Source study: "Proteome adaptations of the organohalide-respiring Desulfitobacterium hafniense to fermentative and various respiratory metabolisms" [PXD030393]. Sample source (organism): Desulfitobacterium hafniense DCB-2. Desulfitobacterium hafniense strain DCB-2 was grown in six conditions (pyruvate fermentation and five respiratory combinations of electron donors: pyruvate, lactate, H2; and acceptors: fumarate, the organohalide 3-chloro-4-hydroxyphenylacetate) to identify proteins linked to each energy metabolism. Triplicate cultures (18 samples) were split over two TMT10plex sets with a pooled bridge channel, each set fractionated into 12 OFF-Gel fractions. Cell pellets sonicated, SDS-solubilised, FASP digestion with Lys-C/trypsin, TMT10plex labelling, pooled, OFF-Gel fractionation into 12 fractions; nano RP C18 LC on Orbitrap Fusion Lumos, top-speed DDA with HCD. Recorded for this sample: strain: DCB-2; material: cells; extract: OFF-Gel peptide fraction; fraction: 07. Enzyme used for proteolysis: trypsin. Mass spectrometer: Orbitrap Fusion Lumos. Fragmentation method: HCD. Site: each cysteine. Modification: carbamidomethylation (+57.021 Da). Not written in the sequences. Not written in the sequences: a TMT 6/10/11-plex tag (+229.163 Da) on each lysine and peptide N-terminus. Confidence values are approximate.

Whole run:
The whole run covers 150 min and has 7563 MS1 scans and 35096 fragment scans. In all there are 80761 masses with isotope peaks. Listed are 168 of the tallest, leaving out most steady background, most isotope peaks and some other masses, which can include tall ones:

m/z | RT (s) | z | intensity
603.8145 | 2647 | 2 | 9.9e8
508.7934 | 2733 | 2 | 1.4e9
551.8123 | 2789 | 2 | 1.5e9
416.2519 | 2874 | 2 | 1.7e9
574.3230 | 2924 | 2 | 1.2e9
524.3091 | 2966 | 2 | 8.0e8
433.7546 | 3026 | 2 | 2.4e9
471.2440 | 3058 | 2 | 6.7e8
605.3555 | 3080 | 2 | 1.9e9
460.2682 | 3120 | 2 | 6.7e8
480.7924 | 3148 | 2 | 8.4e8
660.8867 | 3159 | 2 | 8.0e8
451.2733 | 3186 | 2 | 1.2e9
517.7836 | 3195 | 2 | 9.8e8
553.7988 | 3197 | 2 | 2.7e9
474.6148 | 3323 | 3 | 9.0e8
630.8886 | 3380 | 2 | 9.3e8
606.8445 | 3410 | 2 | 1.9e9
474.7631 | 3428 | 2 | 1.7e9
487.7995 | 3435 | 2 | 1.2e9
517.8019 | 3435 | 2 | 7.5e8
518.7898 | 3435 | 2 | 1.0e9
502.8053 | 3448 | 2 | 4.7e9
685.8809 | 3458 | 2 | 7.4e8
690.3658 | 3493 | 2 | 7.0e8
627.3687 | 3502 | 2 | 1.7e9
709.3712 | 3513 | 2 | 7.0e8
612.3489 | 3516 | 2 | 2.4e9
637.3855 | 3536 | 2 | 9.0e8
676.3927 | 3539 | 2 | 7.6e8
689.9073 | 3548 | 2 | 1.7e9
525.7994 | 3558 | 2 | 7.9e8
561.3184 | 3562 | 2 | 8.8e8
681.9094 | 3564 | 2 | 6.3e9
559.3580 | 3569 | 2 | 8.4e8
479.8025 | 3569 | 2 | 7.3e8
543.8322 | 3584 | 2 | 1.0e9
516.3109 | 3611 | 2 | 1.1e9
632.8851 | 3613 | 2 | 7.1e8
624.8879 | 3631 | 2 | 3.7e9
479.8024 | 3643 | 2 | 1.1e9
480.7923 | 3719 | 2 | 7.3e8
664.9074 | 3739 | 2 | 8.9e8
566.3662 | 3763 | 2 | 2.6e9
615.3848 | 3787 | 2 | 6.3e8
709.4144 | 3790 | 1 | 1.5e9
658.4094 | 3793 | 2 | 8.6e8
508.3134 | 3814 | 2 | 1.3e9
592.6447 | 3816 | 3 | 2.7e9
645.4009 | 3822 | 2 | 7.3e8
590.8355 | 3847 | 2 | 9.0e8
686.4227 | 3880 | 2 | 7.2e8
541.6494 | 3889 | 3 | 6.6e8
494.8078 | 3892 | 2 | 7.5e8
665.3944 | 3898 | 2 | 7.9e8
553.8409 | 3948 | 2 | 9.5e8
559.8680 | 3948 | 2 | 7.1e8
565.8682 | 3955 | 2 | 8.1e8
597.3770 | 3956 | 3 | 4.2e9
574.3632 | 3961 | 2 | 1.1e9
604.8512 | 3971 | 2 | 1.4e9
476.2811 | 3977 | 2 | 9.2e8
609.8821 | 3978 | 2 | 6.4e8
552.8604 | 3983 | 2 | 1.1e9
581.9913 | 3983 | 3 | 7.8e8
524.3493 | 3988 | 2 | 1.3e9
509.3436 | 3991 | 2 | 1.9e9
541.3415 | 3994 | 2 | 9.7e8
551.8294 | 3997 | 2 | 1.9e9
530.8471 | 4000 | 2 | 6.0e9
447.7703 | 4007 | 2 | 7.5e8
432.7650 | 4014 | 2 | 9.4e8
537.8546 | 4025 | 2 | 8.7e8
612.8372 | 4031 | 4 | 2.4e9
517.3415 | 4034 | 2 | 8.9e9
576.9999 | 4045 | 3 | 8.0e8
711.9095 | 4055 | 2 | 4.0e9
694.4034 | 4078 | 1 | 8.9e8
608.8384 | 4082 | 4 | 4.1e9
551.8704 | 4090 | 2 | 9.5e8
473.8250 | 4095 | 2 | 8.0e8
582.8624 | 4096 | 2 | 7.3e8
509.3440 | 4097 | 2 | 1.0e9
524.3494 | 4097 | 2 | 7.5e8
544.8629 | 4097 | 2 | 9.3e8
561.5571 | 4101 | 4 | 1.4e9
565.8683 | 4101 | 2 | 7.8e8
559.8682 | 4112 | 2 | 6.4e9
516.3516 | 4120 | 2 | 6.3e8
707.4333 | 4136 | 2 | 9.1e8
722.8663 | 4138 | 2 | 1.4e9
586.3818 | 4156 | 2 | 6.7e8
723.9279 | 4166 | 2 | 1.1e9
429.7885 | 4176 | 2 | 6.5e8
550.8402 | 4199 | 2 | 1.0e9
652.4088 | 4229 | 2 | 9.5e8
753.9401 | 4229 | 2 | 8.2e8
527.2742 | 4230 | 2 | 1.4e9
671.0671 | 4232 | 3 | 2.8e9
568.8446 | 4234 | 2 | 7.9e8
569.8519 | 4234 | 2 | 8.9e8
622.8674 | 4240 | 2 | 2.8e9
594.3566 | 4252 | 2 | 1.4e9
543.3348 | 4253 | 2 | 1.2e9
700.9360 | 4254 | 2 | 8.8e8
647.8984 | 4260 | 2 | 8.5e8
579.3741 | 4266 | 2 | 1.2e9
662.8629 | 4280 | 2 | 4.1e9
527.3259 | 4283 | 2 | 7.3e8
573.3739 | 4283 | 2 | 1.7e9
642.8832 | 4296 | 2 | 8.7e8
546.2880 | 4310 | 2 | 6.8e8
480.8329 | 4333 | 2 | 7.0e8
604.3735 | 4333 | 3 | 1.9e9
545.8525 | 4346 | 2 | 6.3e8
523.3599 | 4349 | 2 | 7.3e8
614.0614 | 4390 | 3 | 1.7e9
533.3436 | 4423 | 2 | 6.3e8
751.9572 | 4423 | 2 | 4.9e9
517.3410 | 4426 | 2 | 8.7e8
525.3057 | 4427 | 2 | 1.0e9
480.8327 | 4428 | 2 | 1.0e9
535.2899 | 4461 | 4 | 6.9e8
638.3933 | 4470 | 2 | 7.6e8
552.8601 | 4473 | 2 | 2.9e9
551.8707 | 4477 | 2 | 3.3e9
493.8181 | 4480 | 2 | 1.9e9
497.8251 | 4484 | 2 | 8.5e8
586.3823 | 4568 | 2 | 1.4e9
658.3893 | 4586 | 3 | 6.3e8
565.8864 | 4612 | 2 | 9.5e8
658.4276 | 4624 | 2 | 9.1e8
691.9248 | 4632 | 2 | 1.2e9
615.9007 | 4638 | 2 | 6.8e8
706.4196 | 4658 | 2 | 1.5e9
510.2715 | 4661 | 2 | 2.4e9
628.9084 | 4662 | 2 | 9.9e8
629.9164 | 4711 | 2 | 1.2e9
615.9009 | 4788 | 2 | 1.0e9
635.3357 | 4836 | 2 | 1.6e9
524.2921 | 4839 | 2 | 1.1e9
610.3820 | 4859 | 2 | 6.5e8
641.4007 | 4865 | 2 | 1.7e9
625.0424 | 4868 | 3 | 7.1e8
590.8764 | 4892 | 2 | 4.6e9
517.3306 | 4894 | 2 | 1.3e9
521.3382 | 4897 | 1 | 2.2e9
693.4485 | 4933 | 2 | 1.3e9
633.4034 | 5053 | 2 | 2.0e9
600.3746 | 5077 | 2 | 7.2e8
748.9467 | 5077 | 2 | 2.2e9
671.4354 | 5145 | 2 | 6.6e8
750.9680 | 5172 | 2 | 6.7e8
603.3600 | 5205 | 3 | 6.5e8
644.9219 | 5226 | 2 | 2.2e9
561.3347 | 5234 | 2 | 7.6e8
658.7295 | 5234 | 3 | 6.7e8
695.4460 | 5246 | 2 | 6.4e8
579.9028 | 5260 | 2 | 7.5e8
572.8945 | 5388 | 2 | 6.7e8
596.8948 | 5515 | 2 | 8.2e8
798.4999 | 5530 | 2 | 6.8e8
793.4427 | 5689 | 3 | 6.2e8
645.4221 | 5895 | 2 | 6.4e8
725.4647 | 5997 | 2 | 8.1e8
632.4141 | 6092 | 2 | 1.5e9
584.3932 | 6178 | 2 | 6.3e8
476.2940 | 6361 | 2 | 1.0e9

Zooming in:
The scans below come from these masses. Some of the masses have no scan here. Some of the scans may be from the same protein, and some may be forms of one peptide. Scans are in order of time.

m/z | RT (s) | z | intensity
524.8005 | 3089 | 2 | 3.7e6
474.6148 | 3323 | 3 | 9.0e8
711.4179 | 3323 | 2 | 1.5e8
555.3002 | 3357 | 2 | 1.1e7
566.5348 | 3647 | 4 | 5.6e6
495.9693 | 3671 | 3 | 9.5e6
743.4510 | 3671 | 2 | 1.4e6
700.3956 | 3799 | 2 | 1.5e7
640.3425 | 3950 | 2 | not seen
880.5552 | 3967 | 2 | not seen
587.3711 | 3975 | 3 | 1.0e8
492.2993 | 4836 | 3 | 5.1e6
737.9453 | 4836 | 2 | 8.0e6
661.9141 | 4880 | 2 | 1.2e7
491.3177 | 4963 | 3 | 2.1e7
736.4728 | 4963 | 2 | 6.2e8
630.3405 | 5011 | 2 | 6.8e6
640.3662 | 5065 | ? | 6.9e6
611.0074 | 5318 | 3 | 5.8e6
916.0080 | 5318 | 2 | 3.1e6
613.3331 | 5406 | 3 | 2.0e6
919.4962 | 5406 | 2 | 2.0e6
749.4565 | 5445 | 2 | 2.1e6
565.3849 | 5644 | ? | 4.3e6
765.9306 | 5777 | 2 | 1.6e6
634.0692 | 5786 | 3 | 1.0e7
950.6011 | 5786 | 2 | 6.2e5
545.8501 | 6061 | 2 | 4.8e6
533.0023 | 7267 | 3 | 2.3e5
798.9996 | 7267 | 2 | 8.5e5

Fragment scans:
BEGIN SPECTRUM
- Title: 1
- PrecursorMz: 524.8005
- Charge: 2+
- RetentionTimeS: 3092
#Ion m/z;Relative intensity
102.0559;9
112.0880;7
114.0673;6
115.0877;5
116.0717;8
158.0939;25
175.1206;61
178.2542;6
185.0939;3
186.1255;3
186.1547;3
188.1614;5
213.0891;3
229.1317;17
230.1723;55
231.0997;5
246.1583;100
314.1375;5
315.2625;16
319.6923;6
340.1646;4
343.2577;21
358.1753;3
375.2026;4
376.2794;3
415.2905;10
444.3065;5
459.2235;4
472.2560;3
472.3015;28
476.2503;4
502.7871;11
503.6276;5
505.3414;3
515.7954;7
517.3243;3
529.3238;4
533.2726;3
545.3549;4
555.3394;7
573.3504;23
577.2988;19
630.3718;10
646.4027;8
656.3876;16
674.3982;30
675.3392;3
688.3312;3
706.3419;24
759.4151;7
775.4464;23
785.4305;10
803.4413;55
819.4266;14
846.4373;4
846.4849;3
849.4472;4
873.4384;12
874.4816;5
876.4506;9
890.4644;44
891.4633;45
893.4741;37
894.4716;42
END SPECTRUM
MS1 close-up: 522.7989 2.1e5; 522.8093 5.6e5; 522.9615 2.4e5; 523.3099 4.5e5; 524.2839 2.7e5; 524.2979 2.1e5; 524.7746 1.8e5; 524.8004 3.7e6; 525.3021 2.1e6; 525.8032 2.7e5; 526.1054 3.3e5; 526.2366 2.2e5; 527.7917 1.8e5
Peptide matches: {"IQ[Deamidated]TTEAR": "99%"}
Protein: Large ribosomal subunit protein bL17 (rplQ, B8G1Z5)
Peaks accounted for:
175.1206: y(1)
246.1583: y(2)
375.2026: y(3)
476.2503: y(4)
577.2988: y(5)
706.3419: y(6)
343.2577: b(1)
472.3015: b(2)
573.3504: b(3)
674.3982: b(4)
803.4413: b(5)
874.4816: b(6)
158.0939: y(1)-NH3
229.1317: y(2)-NH3
358.1753: y(3)-NH3
459.2235: y(4)-NH3
688.3312: y(6)-H2O
555.3394: b(3)-H2O
656.3876: b(4)-H2O
785.4305: b(5)-H2O
315.2625: a(1)
444.3065: a(2)
545.3549: a(3)
646.4027: a(4)
775.4464: a(5)
846.4849: a(6)
515.7954: precursor-H2O(2+)
213.0891: internal-Q[Deamidated]T-H2O
231.0997: internal-Q[Deamidated]T
102.0559: imm E
112.0880: imm R-NH3
230.1723: cleaved tag

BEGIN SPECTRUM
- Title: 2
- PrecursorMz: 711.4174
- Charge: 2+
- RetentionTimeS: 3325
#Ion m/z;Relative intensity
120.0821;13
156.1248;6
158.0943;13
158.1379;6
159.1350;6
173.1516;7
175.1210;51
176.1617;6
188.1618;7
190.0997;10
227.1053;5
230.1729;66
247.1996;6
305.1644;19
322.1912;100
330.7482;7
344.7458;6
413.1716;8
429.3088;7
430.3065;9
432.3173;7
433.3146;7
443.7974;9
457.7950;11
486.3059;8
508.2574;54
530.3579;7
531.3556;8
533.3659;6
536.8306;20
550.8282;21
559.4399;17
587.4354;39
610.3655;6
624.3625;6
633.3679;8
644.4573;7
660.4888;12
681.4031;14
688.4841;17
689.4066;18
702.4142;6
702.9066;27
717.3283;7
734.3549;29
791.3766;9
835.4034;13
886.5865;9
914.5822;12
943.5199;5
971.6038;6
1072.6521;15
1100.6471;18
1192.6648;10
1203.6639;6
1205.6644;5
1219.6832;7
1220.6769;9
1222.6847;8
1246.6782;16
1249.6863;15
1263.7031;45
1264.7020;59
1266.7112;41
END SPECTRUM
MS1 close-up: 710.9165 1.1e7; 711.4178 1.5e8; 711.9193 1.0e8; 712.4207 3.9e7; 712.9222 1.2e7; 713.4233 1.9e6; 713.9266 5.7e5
Peptide matches: {"KTPEGEFR": "99%"}
Protein: Putative septation protein SpoVG (spoVG, B8FY54)
Peaks accounted for:
175.1210: y(1)
322.1912: y(2)
508.2574: y(4)
734.3549: y(6)
835.4034: y(7)
587.4354: b(1)
688.4841: b(2)
914.5822: b(4)
457.7950: b(4)(2+)
971.6038: b(5)
486.3059: b(5)(2+)
1100.6471: b(6)
550.8282: b(6)(2+)
624.3625: b(7)(2+)
158.0943: y(1)-NH3
305.1644: y(2)-NH3
717.3283: y(6)-NH3
559.4399: a(1)
660.4888: a(2)
886.5865: a(4)
1072.6521: a(6)
702.4142: precursor-H2O(2+)
702.9066: precursor-NH3(2+)
227.1053: internal-PE
413.1716: internal-PEGE
120.0821: imm F
230.1729: cleaved tag

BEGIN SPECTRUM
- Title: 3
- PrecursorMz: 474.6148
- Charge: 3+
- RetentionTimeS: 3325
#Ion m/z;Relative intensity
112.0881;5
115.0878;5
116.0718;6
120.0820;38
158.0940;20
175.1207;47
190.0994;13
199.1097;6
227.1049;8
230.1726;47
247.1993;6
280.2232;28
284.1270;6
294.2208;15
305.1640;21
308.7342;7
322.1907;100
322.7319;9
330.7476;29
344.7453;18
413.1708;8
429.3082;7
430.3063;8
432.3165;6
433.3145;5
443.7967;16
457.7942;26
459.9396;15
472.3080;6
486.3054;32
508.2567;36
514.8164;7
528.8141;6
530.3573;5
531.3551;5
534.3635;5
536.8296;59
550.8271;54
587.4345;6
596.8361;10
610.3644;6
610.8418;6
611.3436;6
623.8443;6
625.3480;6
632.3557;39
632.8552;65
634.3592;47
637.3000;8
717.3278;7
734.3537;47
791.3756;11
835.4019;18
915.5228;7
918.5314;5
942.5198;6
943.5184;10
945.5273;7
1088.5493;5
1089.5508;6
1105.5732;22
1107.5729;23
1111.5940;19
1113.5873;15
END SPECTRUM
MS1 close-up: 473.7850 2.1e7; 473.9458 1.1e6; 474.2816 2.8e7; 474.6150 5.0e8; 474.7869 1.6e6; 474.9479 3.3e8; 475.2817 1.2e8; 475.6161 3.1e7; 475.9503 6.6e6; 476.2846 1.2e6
Same neutral mass as scan 2, at another charge and at about the same time. Shared peaks include scan 2's b(4)(2+), b(5)(2+), b(6)(2+), y(1), y(2), y(4), y(6) and y(7).
Peptide matches: {"KTPEGEFR": "99%"}
Protein: Putative septation protein SpoVG (spoVG, B8FY54)
Peaks accounted for:
175.1207: y(1)
322.1907: y(2)
508.2567: y(4)
637.3000: y(5)
734.3537: y(6)
835.4019: y(7)
587.4345: b(1)
294.2208: b(1)(2+)
344.7453: b(2)(2+)
457.7942: b(4)(2+)
486.3054: b(5)(2+)
550.8271: b(6)(2+)
158.0940: y(1)-NH3
305.1640: y(2)-NH3
717.3278: y(6)-NH3
199.1097: internal-TP
227.1049: internal-PE
284.1270: internal-PEG
413.1708: internal-PEGE
112.0881: imm R-NH3
120.0820: imm F
230.1726: cleaved tag

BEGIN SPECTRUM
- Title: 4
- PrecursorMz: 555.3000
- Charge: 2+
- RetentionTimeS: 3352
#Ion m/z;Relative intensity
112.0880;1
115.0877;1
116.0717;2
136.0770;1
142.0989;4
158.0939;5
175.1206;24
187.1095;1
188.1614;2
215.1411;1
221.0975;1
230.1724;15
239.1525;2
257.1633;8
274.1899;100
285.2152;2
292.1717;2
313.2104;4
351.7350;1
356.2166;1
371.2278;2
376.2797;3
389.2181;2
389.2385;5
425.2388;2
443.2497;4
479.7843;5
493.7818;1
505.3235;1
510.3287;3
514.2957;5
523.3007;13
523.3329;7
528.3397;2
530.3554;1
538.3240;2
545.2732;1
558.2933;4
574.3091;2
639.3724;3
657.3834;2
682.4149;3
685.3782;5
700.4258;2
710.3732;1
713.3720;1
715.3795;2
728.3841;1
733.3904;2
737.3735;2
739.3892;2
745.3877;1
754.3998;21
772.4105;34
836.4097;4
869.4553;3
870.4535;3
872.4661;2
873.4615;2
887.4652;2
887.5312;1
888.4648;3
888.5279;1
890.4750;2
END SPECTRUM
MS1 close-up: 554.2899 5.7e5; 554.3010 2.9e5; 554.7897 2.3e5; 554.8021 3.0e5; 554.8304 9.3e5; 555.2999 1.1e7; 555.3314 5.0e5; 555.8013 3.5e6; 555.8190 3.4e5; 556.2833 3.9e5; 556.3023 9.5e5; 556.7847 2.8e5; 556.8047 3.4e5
Peptide matches: {"M[Dioxidation]NITDVR": "90%"}
Protein: Putative septation protein SpoVG (spoVG, B8FY54)
Peaks accounted for:
175.1206: y(1)
274.1899: y(2)
389.2181: y(3)
836.4097: b(5)
158.0939: y(1)-NH3
257.1633: y(2)-NH3
215.1411: internal-IT
112.0880: imm R-NH3
230.1724: cleaved tag

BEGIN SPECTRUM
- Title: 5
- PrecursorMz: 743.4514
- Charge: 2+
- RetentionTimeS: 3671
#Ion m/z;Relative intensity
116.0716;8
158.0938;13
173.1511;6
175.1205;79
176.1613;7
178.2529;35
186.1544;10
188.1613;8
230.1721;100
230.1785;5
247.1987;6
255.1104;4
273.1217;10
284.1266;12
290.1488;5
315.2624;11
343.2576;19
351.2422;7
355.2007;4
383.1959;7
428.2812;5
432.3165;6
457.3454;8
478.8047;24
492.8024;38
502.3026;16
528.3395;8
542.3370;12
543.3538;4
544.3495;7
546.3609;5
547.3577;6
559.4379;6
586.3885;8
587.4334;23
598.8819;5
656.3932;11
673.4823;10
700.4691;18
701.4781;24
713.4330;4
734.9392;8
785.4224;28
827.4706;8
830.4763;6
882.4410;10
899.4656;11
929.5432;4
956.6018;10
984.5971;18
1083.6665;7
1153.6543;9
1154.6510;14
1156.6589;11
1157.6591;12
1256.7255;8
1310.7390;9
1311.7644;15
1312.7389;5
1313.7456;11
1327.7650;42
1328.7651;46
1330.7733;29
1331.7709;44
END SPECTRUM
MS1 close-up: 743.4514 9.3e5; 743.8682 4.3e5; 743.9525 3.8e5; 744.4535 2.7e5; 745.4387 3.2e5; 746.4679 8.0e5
Peptide matches: {"KNPGEVLDR": "99%"}
Protein: Fimbrial assembly family protein (Dhaf_3548, B8FQA5)
Peaks accounted for:
175.1205: y(1)
290.1488: y(2)
502.3026: y(4)
785.4224: y(7)
899.4656: y(8)
587.4334: b(1)
701.4781: b(2)
428.2812: b(4)(2+)
984.5971: b(5)
492.8024: b(5)(2+)
1083.6665: b(6)
542.3370: b(6)(2+)
598.8819: b(7)(2+)
656.3932: b(8)(2+)
158.0938: y(1)-NH3
273.1217: y(2)-NH3
882.4410: y(8)-NH3
559.4379: a(1)
673.4823: a(2)
956.6018: a(5)
734.9392: precursor-NH3(2+)
284.1266: internal-PGE
383.1959: internal-PGEV
230.1721: cleaved tag

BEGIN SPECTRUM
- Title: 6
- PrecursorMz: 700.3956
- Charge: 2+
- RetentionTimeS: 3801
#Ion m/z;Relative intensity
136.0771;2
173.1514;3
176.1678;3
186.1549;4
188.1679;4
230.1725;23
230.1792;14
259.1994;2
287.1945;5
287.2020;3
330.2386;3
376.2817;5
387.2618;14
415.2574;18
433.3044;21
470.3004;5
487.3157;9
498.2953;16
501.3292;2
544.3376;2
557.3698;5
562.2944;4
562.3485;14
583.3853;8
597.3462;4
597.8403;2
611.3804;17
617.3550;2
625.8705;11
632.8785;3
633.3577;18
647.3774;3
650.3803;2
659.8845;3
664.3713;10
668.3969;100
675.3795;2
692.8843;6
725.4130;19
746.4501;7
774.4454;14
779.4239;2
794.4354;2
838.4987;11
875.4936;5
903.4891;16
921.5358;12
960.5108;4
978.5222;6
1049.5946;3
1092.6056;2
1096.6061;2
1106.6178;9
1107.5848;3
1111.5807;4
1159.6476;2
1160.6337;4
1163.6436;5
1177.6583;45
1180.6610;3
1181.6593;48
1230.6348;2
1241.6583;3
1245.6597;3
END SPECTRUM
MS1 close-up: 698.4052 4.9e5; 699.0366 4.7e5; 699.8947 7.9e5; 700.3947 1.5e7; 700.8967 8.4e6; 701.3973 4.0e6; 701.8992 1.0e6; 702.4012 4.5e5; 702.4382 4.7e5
Peptide matches: {"GQM[Oxidation]LYEGK": "99%"}
Protein: Phosphoribosylaminoimidazole-succinocarboxamide synthase (purC, B8FP01)
Peaks accounted for:
376.2817: y(1)
433.3044: y(2)
562.3485: y(3)
725.4130: y(4)
838.4987: y(5)
287.1945: b(1)
415.2574: b(2)
562.2944: b(3)
675.3795: b(4)
544.3376: y(3)-H2O
921.5358: y(6)-CH4SO
1049.5946: y(7)-CH4SO
498.2953: b(3)-CH4SO
611.3804: b(4)-CH4SO
774.4454: b(5)-CH4SO
903.4891: b(6)-CH4SO
960.5108: b(7)-CH4SO
259.1994: a(1)
387.2618: a(2)
668.3969: precursor-CH4SO(2+)
136.0771: imm Y
230.1725: cleaved tag

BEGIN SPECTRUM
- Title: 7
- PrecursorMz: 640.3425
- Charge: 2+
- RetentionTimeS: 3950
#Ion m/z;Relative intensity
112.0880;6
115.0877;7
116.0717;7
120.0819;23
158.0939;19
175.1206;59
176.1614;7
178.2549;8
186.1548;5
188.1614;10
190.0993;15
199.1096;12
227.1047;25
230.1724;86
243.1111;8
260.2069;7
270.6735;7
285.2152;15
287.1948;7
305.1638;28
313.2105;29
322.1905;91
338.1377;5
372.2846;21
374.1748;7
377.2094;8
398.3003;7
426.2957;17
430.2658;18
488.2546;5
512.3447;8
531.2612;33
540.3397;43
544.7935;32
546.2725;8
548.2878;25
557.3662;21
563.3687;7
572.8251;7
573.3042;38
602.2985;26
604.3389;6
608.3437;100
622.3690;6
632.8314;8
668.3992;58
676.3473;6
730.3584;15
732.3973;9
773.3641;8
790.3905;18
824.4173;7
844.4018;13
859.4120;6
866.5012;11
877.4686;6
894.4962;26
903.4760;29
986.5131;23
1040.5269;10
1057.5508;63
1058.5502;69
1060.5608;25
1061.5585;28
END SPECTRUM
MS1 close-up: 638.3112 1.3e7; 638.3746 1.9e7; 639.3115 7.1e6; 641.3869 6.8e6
Peptide matches: {"M[Oxidation]LNQPEFR": "99%"}
Protein: Heat-inducible transcription repressor HrcA (hrcA, B8FUN6)
Peaks accounted for:
175.1206: y(1)
322.1905: y(2)
548.2878: y(4)
676.3473: y(5)
790.3905: y(6)
903.4760: y(7)
377.2094: b(1)
604.3389: b(3)
732.3973: b(4)
158.0939: y(1)-NH3
305.1638: y(2)-NH3
531.2612: y(4)-NH3
773.3641: y(6)-NH3
426.2957: b(2)-CH4SO
540.3397: b(3)-CH4SO
668.3992: b(4)-CH4SO
894.4962: b(6)-CH4SO
608.3437: precursor-CH4SO(2+)
374.1748: internal-PEF
112.0880: imm R-NH3
120.0819: imm F
230.1724: cleaved tag

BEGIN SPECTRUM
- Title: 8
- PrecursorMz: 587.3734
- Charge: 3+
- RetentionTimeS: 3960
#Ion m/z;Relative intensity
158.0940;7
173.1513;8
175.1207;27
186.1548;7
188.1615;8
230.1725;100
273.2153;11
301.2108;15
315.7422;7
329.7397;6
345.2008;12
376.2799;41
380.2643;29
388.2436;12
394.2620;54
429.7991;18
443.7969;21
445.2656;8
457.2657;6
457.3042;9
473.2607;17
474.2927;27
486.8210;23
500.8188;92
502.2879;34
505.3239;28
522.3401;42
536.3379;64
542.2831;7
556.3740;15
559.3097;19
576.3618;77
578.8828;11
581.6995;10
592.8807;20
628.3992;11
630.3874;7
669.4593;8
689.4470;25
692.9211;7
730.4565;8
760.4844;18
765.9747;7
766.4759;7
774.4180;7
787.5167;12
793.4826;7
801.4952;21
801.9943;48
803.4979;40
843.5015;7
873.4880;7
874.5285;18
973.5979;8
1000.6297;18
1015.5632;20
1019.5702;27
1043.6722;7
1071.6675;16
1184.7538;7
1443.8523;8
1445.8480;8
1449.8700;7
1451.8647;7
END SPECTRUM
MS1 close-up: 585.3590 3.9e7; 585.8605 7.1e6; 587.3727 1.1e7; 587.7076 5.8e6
Peptide matches: {"AKEVNAIAEK": "99%"}
Protein: Large ribosomal subunit protein bL17 (rplQ, B8G1Z5)
Peaks accounted for:
376.2799: y(1)
505.3239: y(2)
576.3618: y(3)
689.4470: y(4)
760.4844: y(5)
874.5285: y(6)
973.5979: y(7)
730.4565: y(9)(2+)
301.2108: b(1)
329.7397: b(2)(2+)
787.5167: b(3)
394.2620: b(3)(2+)
443.7969: b(4)(2+)
1000.6297: b(5)
500.8188: b(5)(2+)
1071.6675: b(6)
536.3379: b(6)(2+)
1184.7538: b(7)
592.8807: b(7)(2+)
628.3992: b(8)(2+)
692.9211: b(9)(2+)
273.2153: a(1)
1043.6722: a(6)
581.6995: precursor-NH3(3+)
230.1725: cleaved tag

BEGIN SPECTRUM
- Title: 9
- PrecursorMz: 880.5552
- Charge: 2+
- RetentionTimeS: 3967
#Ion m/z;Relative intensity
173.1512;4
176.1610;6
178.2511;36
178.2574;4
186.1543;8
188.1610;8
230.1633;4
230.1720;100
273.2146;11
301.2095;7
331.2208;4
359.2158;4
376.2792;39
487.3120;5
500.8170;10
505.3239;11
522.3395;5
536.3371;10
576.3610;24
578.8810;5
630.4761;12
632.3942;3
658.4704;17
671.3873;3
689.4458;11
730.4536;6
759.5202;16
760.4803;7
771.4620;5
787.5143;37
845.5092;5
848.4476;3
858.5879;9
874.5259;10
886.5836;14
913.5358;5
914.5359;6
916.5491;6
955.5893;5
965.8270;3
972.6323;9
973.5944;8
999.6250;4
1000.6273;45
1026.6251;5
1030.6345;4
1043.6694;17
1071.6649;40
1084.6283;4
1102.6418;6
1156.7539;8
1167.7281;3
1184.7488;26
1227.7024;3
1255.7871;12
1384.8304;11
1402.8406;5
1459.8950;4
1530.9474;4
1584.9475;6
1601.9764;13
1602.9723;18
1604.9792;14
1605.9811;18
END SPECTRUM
The same neutral mass as scan 8, at another charge and at about the same time. Recurring here: that scan's y(1), y(2), y(3), y(4), y(5), y(6), y(7) and y(9)(2+).
Peptide matches: {"AKEVNAIAEK": "99%"}
Protein: Large ribosomal subunit protein bL17 (rplQ, B8G1Z5)
Peaks accounted for:
376.2792: y(1)
505.3239: y(2)
576.3610: y(3)
689.4458: y(4)
760.4803: y(5)
874.5259: y(6)
973.5944: y(7)
1102.6418: y(8)
1459.8950: y(9)
730.4536: y(9)(2+)
301.2095: b(1)
658.4704: b(2)
787.5143: b(3)
886.5836: b(4)
1000.6273: b(5)
500.8170: b(5)(2+)
1071.6649: b(6)
536.3371: b(6)(2+)
1184.7488: b(7)
1255.7871: b(8)
1384.8304: b(9)
487.3120: y(2)-H2O
955.5893: y(7)-H2O
1084.6283: y(8)-H2O
1167.7281: b(7)-NH3
273.2146: a(1)
630.4761: a(2)
759.5202: a(3)
858.5879: a(4)
972.6323: a(5)
1043.6694: a(6)
1156.7539: a(7)
230.1720: cleaved tag

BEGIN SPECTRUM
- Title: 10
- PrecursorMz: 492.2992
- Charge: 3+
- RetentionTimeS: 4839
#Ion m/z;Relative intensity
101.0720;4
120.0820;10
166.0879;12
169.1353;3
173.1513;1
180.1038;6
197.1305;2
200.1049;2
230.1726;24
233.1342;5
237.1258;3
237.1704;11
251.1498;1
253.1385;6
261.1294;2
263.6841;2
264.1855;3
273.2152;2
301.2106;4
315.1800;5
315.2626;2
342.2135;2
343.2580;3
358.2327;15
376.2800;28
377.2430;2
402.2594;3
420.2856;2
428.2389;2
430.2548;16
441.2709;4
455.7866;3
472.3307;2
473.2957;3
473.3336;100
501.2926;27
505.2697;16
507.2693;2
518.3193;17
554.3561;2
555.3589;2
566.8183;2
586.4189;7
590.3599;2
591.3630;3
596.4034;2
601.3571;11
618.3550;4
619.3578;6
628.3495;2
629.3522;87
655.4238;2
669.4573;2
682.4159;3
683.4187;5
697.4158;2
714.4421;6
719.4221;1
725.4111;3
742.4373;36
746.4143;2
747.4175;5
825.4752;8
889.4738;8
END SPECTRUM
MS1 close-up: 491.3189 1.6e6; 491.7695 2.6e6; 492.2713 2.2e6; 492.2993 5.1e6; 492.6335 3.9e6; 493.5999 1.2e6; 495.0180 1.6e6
Peptide matches: {"AEAQLM[Oxidation]IPK": "99%"}
Protein: Efflux transporter, RND family, MFP subunit (Dhaf_4678, B8FXS4)
Peaks accounted for:
376.2800: y(1)
473.3336: y(2)
237.1704: y(2)(2+)
586.4189: y(3)
301.2106: b(1)
430.2548: b(2)
501.2926: b(3)
629.3522: b(4)
742.4373: b(5)
889.4738: b(6)
669.4573: y(4)-CH4SO
725.4111: b(5)-NH3
825.4752: b(6)-CH4SO
273.2152: a(1)
402.2594: a(2)
473.2957: a(3)
601.3571: a(4)
714.4421: a(5)
200.1049: internal-AQ
233.1342: internal-LM[Oxidation]-CO
261.1294: internal-LM[Oxidation]
101.0720: imm Q
230.1726: cleaved tag

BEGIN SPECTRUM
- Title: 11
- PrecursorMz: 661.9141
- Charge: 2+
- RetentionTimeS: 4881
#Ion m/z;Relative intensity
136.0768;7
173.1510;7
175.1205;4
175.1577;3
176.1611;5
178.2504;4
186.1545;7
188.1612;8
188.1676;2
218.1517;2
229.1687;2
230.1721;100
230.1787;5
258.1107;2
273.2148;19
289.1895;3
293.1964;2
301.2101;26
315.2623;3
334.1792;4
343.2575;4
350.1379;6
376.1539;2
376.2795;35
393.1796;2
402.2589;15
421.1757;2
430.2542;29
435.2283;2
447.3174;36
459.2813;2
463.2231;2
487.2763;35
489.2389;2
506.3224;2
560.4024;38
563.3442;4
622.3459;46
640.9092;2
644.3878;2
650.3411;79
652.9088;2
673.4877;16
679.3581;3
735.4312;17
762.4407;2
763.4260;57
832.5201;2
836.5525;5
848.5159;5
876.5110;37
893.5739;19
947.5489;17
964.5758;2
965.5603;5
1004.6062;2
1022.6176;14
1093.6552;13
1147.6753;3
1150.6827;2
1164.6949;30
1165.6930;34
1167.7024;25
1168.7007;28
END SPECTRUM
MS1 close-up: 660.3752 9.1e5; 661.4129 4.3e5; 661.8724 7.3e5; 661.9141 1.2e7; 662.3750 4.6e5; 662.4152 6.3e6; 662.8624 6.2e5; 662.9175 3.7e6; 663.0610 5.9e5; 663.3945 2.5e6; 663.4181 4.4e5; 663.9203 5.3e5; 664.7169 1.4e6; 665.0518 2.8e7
Peptide matches: {"AEGYILAK": "99%"}
Protein: Efflux transporter, RND family, MFP subunit (Dhaf_4678, B8FXS4)
Peaks accounted for:
376.2795: y(1)
447.3174: y(2)
560.4024: y(3)
673.4877: y(4)
836.5525: y(5)
893.5739: y(6)
1022.6176: y(7)
301.2101: b(1)
430.2542: b(2)
487.2763: b(3)
650.3411: b(4)
763.4260: b(5)
876.5110: b(6)
947.5489: b(7)
1004.6062: y(7)-H2O
273.2148: a(1)
402.2589: a(2)
459.2813: a(3)
622.3459: a(4)
735.4312: a(5)
848.5159: a(6)
652.9088: precursor-H2O(2+)
334.1792: internal-GYI
350.1379: internal-EGY
463.2231: internal-EGYI
136.0768: imm Y
230.1721: cleaved tag

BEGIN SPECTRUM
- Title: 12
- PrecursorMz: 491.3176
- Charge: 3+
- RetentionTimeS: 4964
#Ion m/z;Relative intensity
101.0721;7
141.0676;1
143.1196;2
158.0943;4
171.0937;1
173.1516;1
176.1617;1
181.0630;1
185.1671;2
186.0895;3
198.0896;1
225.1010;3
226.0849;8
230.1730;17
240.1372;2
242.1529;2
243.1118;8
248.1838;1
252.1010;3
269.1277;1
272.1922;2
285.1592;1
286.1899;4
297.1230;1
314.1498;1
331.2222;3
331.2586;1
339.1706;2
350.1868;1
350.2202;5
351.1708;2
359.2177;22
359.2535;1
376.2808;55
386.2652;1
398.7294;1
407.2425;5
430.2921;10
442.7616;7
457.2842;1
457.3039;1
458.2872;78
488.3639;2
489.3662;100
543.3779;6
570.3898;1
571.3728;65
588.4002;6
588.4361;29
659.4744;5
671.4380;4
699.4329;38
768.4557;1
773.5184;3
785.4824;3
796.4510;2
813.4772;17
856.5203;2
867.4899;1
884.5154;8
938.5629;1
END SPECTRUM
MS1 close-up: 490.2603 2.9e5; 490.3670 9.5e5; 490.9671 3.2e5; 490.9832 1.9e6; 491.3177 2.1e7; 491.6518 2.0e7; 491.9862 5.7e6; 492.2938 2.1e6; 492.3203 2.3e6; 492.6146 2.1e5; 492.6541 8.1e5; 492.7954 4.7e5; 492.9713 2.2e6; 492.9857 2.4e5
Peptide matches: {"EVIQNAVLK": "99%"}
Protein: Putative septation protein SpoVG (spoVG, B8FY54)
Peaks accounted for:
376.2808: y(1)
489.3662: y(2)
588.4361: y(3)
659.4744: y(4)
773.5184: y(5)
359.2177: b(1)
458.2872: b(2)
571.3728: b(3)
699.4329: b(4)
813.4772: b(5)
884.5154: b(6)
359.2535: y(1)-NH3
796.4510: b(5)-NH3
867.4899: b(6)-NH3
331.2222: a(1)
430.2921: a(2)
543.3779: a(3)
671.4380: a(4)
785.4824: a(5)
856.5203: a(6)
158.0943: internal-NA-CO
186.0895: internal-NA
242.1529: internal-IQ
243.1118: internal-QN
285.1592: internal-NAV
314.1498: internal-QNA
101.0721: imm Q
230.1730: cleaved tag

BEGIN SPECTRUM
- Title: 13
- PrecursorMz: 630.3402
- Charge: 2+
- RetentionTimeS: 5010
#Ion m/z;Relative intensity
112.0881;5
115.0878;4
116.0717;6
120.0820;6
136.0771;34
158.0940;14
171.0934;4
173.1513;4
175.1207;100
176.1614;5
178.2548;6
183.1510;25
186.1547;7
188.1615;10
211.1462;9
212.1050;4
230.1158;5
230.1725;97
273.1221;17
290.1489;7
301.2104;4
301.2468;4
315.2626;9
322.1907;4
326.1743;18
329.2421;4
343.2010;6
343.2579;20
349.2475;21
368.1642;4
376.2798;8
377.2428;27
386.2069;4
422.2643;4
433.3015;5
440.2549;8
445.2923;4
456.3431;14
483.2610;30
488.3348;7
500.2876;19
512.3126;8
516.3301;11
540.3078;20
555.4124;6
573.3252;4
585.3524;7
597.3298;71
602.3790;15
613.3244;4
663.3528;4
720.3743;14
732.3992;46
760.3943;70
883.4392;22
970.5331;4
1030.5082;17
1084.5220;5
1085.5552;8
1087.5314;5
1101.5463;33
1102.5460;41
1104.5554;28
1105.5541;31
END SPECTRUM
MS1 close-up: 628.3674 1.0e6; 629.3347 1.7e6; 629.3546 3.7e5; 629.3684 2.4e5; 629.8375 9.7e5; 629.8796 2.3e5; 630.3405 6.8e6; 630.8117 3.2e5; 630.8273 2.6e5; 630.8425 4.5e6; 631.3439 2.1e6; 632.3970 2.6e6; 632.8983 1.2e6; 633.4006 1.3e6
Peptide matches: {"FYGYPIDR": "99%"}
Protein: Polyprenyl synthetase (Dhaf_3361, B8G2M9)
Peaks accounted for:
175.1207: y(1)
290.1489: y(2)
500.2876: y(4)
663.3528: y(5)
720.3743: y(6)
883.4392: y(7)
377.2428: b(1)
540.3078: b(2)
597.3298: b(3)
760.3943: b(4)
970.5331: b(6)
1085.5552: b(7)
158.0940: y(1)-NH3
273.1221: y(2)-NH3
386.2069: y(3)-NH3
483.2610: y(4)-NH3
349.2475: a(1)
512.3126: a(2)
732.3992: a(4)
183.1510: internal-PI-CO
211.1462: internal-PI
326.1743: internal-PID
112.0881: imm R-NH3
120.0820: imm F
136.0771: imm Y
230.1725: cleaved tag

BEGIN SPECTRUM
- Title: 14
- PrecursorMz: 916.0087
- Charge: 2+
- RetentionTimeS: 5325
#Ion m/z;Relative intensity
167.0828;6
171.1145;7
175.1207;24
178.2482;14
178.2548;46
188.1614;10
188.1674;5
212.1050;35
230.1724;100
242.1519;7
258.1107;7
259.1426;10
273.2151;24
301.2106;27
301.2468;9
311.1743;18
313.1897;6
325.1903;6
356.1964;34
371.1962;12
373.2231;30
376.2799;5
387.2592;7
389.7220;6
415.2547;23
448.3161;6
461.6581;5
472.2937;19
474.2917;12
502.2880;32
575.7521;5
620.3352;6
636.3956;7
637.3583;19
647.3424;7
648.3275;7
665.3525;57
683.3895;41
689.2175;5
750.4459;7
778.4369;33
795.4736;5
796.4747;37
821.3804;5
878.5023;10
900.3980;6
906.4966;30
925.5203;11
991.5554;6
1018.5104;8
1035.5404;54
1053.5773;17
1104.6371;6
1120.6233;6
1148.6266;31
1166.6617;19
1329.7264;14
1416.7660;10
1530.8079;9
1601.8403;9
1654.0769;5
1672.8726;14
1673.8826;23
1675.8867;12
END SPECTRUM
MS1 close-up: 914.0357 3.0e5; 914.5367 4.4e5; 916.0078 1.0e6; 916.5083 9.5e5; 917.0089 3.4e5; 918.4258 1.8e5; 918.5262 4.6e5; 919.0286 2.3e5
Peptide matches: {"ANSYLQELPNVPTR": "99%"}
Protein: Polyprenyl synthetase (Dhaf_3361, B8G2M9)
Peaks accounted for:
175.1207: y(1)
373.2231: y(3)
472.2937: y(4)
683.3895: y(6)
796.4747: y(7)
925.5203: y(8)
1053.5773: y(9)
1166.6617: y(10)
1329.7264: y(11)
1416.7660: y(12)
1530.8079: y(13)
301.2106: b(1)
415.2547: b(2)
502.2880: b(3)
665.3525: b(4)
778.4369: b(5)
906.4966: b(6)
1035.5404: b(7)
1148.6266: b(8)
259.1426: y(2)-NH3
356.1964: y(3)-NH3
647.3424: b(4)-H2O
648.3275: b(4)-NH3
1018.5104: b(7)-NH3
273.2151: a(1)
387.2592: a(2)
474.2917: a(3)
637.3583: a(4)
750.4459: a(5)
878.5023: a(6)
212.1050: internal-PN
242.1519: internal-LQ
258.1107: internal-QE
311.1743: internal-PNV
325.1903: internal-LPN
371.1962: internal-LQE
230.1724: cleaved tag

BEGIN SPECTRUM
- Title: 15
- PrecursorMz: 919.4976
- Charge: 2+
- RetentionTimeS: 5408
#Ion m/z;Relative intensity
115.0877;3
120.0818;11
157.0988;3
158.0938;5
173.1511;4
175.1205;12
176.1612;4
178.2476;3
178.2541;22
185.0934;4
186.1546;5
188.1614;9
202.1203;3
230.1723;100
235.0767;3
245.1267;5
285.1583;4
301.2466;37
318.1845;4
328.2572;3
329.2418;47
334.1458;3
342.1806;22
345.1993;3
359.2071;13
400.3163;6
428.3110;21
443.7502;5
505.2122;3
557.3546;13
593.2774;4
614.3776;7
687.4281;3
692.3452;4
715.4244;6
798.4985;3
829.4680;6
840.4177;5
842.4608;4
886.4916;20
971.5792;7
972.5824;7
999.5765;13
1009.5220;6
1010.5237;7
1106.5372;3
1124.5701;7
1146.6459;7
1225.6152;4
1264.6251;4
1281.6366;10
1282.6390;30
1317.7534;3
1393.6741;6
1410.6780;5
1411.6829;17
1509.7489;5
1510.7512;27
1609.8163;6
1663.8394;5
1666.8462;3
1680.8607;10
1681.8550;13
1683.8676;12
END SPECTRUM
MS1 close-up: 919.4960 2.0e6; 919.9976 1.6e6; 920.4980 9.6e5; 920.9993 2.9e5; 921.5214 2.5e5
Peptide matches: {"VVEGTNGLFVAM[Dioxidation]PSR": "90%"}
Protein: Putative septation protein SpoVG (spoVG, B8FY54)
Peaks accounted for:
175.1205: y(1)
359.2071: y(3)
593.2774: y(5)
692.3452: y(6)
1009.5220: y(9)
1281.6366: y(12)
1410.6780: y(13)
1509.7489: y(14)
329.2418: b(1)
428.3110: b(2)
557.3546: b(3)
614.3776: b(4)
715.4244: b(5)
829.4680: b(6)
886.4916: b(7)
999.5765: b(8)
1146.6459: b(9)
158.0938: y(1)-NH3
245.1267: y(2)-NH3
342.1806: y(3)-NH3
505.2122: y(4)-NH3
1106.5372: y(10)-NH3
301.2466: a(1)
400.3163: a(2)
687.4281: a(5)
971.5792: a(8)
157.0988: internal-PS-CO
185.0934: internal-PS
235.0767: internal-AM[Dioxidation]
285.1583: internal-NGL
318.1845: internal-GLF
334.1458: internal-VAM[Dioxidation]
120.0818: imm F
230.1723: cleaved tag
972.5824: a(8) 13C

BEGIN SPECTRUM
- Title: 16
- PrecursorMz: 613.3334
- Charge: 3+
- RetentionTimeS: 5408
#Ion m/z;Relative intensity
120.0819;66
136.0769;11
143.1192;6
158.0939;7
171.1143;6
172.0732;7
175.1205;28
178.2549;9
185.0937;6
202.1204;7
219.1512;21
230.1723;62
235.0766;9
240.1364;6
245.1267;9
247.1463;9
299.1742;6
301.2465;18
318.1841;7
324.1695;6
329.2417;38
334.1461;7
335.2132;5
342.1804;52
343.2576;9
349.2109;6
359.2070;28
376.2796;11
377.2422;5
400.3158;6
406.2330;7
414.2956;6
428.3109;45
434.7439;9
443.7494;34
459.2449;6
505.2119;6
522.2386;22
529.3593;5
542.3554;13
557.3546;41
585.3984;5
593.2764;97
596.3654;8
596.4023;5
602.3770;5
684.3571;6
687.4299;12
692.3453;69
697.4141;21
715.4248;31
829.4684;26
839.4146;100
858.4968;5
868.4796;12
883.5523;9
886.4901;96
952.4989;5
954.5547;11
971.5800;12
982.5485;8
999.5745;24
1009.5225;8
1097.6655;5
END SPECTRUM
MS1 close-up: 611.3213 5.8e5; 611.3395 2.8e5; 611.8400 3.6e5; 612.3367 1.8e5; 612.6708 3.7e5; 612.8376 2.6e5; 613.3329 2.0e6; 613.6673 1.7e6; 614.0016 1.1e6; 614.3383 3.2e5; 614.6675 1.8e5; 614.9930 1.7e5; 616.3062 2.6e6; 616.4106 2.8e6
The same neutral mass as scan 15, in a different charge state and at about the same time. The peaks in common include scan 15's b(6), b(7), b(8), y(1), y(3), y(5), y(6) and y(9).
Peptide matches: {"VVEGTNGLFVAM[Dioxidation]PSR": "90%"}
Protein: Putative septation protein SpoVG (spoVG, B8FY54)
Peaks accounted for:
175.1205: y(1)
359.2070: y(3)
522.2386: y(4)
593.2764: y(5)
692.3453: y(6)
839.4146: y(7)
952.4989: y(8)
1009.5225: y(9)
329.2417: b(1)
428.3109: b(2)
557.3546: b(3)
715.4248: b(5)
829.4684: b(6)
886.4901: b(7)
999.5745: b(8)
158.0939: y(1)-NH3
245.1267: y(2)-NH3
342.1804: y(3)-NH3
505.2119: y(4)-NH3
596.3654: b(4)-H2O
697.4141: b(5)-H2O
868.4796: b(7)-H2O
982.5485: b(8)-NH3
301.2465: a(1)
400.3158: a(2)
529.3593: a(3)
687.4299: a(5)
858.4968: a(7)
971.5800: a(8)
143.1192: internal-GL-CO
171.1143: internal-GL
172.0732: internal-NG
185.0937: internal-PS
219.1512: internal-FV-CO
235.0766: internal-AM[Dioxidation]
247.1463: internal-FV
318.1841: internal-GLF
334.1461: internal-VAM[Dioxidation]
120.0819: imm F
230.1723: cleaved tag

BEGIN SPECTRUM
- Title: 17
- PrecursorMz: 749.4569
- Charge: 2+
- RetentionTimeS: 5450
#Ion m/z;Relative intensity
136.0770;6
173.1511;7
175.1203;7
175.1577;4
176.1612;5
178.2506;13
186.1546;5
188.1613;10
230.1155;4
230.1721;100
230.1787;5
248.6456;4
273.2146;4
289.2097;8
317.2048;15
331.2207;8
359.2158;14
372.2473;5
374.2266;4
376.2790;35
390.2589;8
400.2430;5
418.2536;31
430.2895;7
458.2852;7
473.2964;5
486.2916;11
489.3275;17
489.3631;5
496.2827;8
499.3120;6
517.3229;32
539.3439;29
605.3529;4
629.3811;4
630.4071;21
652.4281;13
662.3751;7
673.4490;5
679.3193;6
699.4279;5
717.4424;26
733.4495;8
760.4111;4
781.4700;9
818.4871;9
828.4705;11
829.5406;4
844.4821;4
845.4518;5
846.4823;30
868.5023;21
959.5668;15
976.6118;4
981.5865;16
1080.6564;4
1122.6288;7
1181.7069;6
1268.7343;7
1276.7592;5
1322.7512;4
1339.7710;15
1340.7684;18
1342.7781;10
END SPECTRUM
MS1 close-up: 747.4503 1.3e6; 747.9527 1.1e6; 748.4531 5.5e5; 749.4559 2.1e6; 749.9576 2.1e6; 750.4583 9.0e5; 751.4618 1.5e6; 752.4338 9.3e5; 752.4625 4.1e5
Peptide matches: {"STVLSEIYK": "99%"}
Protein: CRISPR-associated endonuclease Cas1 (cas1, Q24TT9)
Peaks accounted for:
376.2790: y(1)
539.3439: y(2)
652.4281: y(3)
781.4700: y(4)
868.5023: y(5)
981.5865: y(6)
1080.6564: y(7)
1181.7069: y(8)
317.2048: b(1)
418.2536: b(2)
517.3229: b(3)
630.4071: b(4)
717.4424: b(5)
846.4823: b(6)
959.5668: b(7)
1122.6288: b(8)
400.2430: b(2)-H2O
499.3120: b(3)-H2O
699.4279: b(5)-H2O
828.4705: b(6)-H2O
289.2097: a(1)
390.2589: a(2)
489.3275: a(3)
818.4871: a(6)
136.0770: imm Y
230.1721: cleaved tag

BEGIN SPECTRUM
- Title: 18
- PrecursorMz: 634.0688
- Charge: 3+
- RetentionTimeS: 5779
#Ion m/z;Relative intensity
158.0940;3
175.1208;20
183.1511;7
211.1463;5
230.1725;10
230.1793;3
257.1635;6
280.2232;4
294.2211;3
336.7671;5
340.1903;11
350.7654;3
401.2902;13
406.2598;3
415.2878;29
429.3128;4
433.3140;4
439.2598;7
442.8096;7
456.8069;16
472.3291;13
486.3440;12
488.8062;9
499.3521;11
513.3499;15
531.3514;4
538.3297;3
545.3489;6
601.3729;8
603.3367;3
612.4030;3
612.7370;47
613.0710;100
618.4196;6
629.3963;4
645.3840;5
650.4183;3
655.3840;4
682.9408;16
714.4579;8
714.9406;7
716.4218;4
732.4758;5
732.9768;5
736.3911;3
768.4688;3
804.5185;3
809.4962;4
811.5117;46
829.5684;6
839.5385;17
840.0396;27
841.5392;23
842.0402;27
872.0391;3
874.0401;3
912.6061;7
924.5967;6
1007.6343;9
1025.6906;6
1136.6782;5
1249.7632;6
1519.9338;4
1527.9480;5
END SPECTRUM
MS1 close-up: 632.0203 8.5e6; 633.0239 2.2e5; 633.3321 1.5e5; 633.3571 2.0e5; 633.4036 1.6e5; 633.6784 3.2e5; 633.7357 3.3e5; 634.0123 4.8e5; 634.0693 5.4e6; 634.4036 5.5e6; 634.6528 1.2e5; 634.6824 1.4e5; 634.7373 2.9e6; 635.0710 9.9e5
Peptide matches: {"KLEM[Oxidation]IPLEVVVR": "99%"}
Protein: Phosphoribosylaminoimidazole-succinocarboxamide synthase (purC, B8FP01)
Peaks accounted for:
175.1208: y(1)
472.3291: y(4)
601.3729: y(5)
714.4579: y(6)
811.5117: y(7)
406.2598: y(7)(2+)
924.5967: y(8)
294.2211: b(1)(2+)
350.7654: b(2)(2+)
829.5684: b(3)
415.2878: b(3)(2+)
488.8062: b(4)(2+)
545.3489: b(5)(2+)
650.4183: b(7)(2+)
714.9406: b(8)(2+)
1527.9480: b(9)
158.0940: y(1)-NH3
257.1635: y(2)-NH3
1007.6343: y(9)-CH4SO
1136.6782: y(10)-CH4SO
1249.7632: y(11)-CH4SO
912.6061: b(4)-CH4SO
1025.6906: b(5)-CH4SO
612.7370: precursor-CH4SO(3+)
340.1903: internal-PLE
439.2598: internal-PLEV
538.3297: internal-PLEVV
230.1725: cleaved tag
613.0710: precursor-CH4SO(3+) 13C

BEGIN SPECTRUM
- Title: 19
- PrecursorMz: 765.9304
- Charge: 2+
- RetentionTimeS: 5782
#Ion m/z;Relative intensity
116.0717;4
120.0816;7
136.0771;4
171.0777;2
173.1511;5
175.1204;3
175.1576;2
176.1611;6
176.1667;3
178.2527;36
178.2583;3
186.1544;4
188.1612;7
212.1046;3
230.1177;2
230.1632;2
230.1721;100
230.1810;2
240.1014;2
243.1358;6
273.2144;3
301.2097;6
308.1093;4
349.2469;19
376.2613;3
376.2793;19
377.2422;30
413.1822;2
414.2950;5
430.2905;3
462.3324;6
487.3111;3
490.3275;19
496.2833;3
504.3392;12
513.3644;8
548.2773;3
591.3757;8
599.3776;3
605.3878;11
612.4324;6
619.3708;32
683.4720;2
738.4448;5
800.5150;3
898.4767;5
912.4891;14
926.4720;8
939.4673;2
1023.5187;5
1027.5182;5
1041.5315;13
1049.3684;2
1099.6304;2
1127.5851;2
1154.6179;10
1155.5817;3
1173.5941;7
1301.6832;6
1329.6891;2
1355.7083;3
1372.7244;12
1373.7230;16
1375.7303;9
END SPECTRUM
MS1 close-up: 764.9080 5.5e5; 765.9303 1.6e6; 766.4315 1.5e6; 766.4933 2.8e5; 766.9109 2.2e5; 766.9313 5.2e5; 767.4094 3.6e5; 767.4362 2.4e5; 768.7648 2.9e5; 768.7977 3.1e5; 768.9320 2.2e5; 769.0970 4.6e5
Peptide matches: {"FLEFCTQK": "99%"}
Protein: CRISPR-associated endonuclease Cas1 (cas1, Q24TT9)
Peaks accounted for:
376.2793: y(1)
504.3392: y(2)
605.3878: y(3)
912.4891: y(5)
1041.5315: y(6)
1154.6179: y(7)
377.2422: b(1)
490.3275: b(2)
619.3708: b(3)
926.4720: b(5)
1027.5182: b(6)
1155.5817: b(7)
487.3111: y(2)-NH3
1023.5187: y(6)-H2O
349.2469: a(1)
462.3324: a(2)
591.3757: a(3)
898.4767: a(5)
1127.5851: a(7)
212.1046: internal-TQ-H2O
230.1177: internal-TQ
243.1358: internal-LE
308.1093: internal-FC
120.0816: imm F
230.1721: cleaved tag

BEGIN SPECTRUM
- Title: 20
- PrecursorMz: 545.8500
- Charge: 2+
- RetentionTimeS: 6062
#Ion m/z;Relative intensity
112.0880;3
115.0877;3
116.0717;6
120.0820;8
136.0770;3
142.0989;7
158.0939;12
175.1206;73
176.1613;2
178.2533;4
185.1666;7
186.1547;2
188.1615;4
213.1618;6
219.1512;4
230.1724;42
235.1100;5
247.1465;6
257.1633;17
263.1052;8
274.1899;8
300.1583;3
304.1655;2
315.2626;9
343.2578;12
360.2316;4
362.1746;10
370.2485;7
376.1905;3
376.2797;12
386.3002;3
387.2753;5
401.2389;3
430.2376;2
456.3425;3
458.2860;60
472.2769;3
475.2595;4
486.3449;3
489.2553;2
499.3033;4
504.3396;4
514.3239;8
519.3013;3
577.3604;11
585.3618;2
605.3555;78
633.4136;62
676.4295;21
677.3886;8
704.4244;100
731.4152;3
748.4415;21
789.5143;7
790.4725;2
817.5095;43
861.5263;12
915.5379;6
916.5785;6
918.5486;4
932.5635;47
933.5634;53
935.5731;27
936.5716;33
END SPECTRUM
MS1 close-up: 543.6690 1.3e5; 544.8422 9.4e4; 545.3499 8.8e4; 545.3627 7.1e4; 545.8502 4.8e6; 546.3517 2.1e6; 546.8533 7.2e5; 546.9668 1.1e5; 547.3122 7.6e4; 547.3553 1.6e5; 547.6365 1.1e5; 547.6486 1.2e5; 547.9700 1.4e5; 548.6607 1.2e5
Peptide matches: {"LDFVIVR": "99%"}
Protein: Diacylglycerol kinase catalytic region (Dhaf_2392, B8FTI7)
Peaks accounted for:
175.1206: y(1)
274.1899: y(2)
387.2753: y(3)
486.3449: y(4)
633.4136: y(5)
748.4415: y(6)
343.2578: b(1)
458.2860: b(2)
605.3555: b(3)
704.4244: b(4)
817.5095: b(5)
916.5785: b(6)
158.0939: y(1)-NH3
257.1633: y(2)-NH3
370.2485: y(3)-NH3
731.4152: y(6)-NH3
315.2626: a(1)
577.3604: a(3)
676.4295: a(4)
789.5143: a(5)
185.1666: internal-VI-CO
213.1618: internal-VI
219.1512: internal-FV-CO
235.1100: internal-DF-CO
247.1465: internal-FV
263.1052: internal-DF
360.2316: internal-FVI
362.1746: internal-DFV
475.2595: internal-DFVI
112.0880: imm R-NH3
120.0820: imm F
230.1724: cleaved tag

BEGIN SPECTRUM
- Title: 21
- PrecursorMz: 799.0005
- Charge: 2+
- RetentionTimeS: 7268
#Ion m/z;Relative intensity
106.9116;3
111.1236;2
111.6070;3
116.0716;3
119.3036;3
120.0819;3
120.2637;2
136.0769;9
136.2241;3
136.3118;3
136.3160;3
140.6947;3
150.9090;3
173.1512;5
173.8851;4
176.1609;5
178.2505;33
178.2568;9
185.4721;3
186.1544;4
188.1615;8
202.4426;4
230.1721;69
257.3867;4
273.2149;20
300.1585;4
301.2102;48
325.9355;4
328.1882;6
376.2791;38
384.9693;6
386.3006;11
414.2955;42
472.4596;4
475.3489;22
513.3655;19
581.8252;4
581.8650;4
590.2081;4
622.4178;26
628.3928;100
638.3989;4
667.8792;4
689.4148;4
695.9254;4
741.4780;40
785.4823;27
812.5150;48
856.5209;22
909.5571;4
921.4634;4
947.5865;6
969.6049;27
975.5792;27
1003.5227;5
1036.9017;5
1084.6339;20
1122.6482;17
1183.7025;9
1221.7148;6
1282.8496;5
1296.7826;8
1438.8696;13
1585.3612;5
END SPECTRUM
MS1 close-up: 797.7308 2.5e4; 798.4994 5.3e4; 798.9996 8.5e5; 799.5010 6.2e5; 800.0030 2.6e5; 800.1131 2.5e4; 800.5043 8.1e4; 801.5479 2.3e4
Peptide matches: {"ALVDLAYFVK": "99%"}
Protein: Polyprenyl synthetase (Dhaf_3361, B8G2M9)
Peaks accounted for:
376.2791: y(1)
475.3489: y(2)
622.4178: y(3)
785.4823: y(4)
856.5209: y(5)
969.6049: y(6)
1084.6339: y(7)
1183.7025: y(8)
1296.7826: y(9)
301.2102: b(1)
414.2955: b(2)
513.3655: b(3)
628.3928: b(4)
741.4780: b(5)
812.5150: b(6)
975.5792: b(7)
1122.6482: b(8)
1221.7148: b(9)
273.2149: a(1)
386.3006: a(2)
947.5865: a(7)
300.1585: internal-DLA
328.1882: internal-LVD
120.0819: imm F
136.0769: imm Y
230.1721: cleaved tag

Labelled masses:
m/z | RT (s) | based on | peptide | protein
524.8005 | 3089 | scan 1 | IQ[Deamidated]TTEAR | rplQ
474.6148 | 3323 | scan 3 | KTPEGEFR | spoVG
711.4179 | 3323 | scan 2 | KTPEGEFR | spoVG
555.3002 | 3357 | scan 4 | M[Dioxidation]NITDVR | spoVG
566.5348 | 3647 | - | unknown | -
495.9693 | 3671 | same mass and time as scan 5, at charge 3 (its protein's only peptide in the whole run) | KNPGEVLDR | Fimbrial assembly family protein (B8FQA5) (rests on one peptide)
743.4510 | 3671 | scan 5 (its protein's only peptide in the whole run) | KNPGEVLDR | Fimbrial assembly family protein (B8FQA5) (rests on one peptide)
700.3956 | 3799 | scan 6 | GQM[Oxidation]LYEGK | purC
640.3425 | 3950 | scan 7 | M[Oxidation]LNQPEFR | hrcA
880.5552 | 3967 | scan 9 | AKEVNAIAEK | rplQ
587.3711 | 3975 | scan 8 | AKEVNAIAEK | rplQ
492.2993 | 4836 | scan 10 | AEAQLM[Oxidation]IPK | Efflux transporter, RND family, MFP subunit (B8FXS4)
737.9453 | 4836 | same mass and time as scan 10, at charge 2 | AEAQLM[Oxidation]IPK | Efflux transporter, RND family, MFP subunit (B8FXS4)
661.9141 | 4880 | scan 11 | AEGYILAK | Efflux transporter, RND family, MFP subunit (B8FXS4)
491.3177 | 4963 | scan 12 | EVIQNAVLK | spoVG
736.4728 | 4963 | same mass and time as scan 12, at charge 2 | EVIQNAVLK | spoVG
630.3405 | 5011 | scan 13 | FYGYPIDR | Polyprenyl synthetase (B8G2M9)
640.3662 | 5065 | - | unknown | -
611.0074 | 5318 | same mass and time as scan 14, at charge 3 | ANSYLQELPNVPTR | Polyprenyl synthetase (B8G2M9)
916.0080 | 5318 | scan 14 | ANSYLQELPNVPTR | Polyprenyl synthetase (B8G2M9)
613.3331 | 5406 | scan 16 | VVEGTNGLFVAM[Dioxidation]PSR | spoVG
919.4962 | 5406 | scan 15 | VVEGTNGLFVAM[Dioxidation]PSR | spoVG
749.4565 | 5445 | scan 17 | STVLSEIYK | cas1
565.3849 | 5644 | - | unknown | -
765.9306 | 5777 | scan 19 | FLEFCTQK | cas1
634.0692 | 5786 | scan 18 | KLEM[Oxidation]IPLEVVVR | purC
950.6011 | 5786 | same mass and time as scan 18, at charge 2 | KLEM[Oxidation]IPLEVVVR | purC
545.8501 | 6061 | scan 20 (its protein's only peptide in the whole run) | LDFVIVR | Diacylglycerol kinase catalytic region (B8FTI7) (rests on one peptide)
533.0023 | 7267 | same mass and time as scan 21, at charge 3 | ALVDLAYFVK | Polyprenyl synthetase (B8G2M9)
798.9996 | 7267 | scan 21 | ALVDLAYFVK | Polyprenyl synthetase (B8G2M9)

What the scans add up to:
- Scans 1, 8 and 9: 2 peptides of Large ribosomal subunit protein bL17 (rplQ, B8G1Z5). These scans cover residues 30-46 of its 112 residues.
- Scans 2, 3, 4, 12, 15 and 16: 4 peptides of Putative septation protein SpoVG (spoVG, B8FY54). These scans cover residues 1-7, 36-58 and 70-78 of its 84 residues.
- Scans 6 and 18: 2 peptides of Phosphoribosylaminoimidazole-succinocarboxamide synthase (purC, B8FP01). These scans cover residues 4-11 and 83-94 of its 238 residues.
- Scans 10 and 11: 2 peptides of Efflux transporter, RND family, MFP subunit (Dhaf_4678, B8FXS4). These scans cover residues 286-293 and 369-377 of its 442 residues.
- Scans 13, 14 and 21: 3 peptides of Polyprenyl synthetase (Dhaf_3361, B8G2M9). These scans cover residues 58-65, 294-307 and 309-318 of its 322 residues.
- Scans 17 and 19: 2 peptides of CRISPR-associated endonuclease Cas1 (cas1, Q24TT9). These scans cover residues 52-59 and 204-212 of its 331 residues.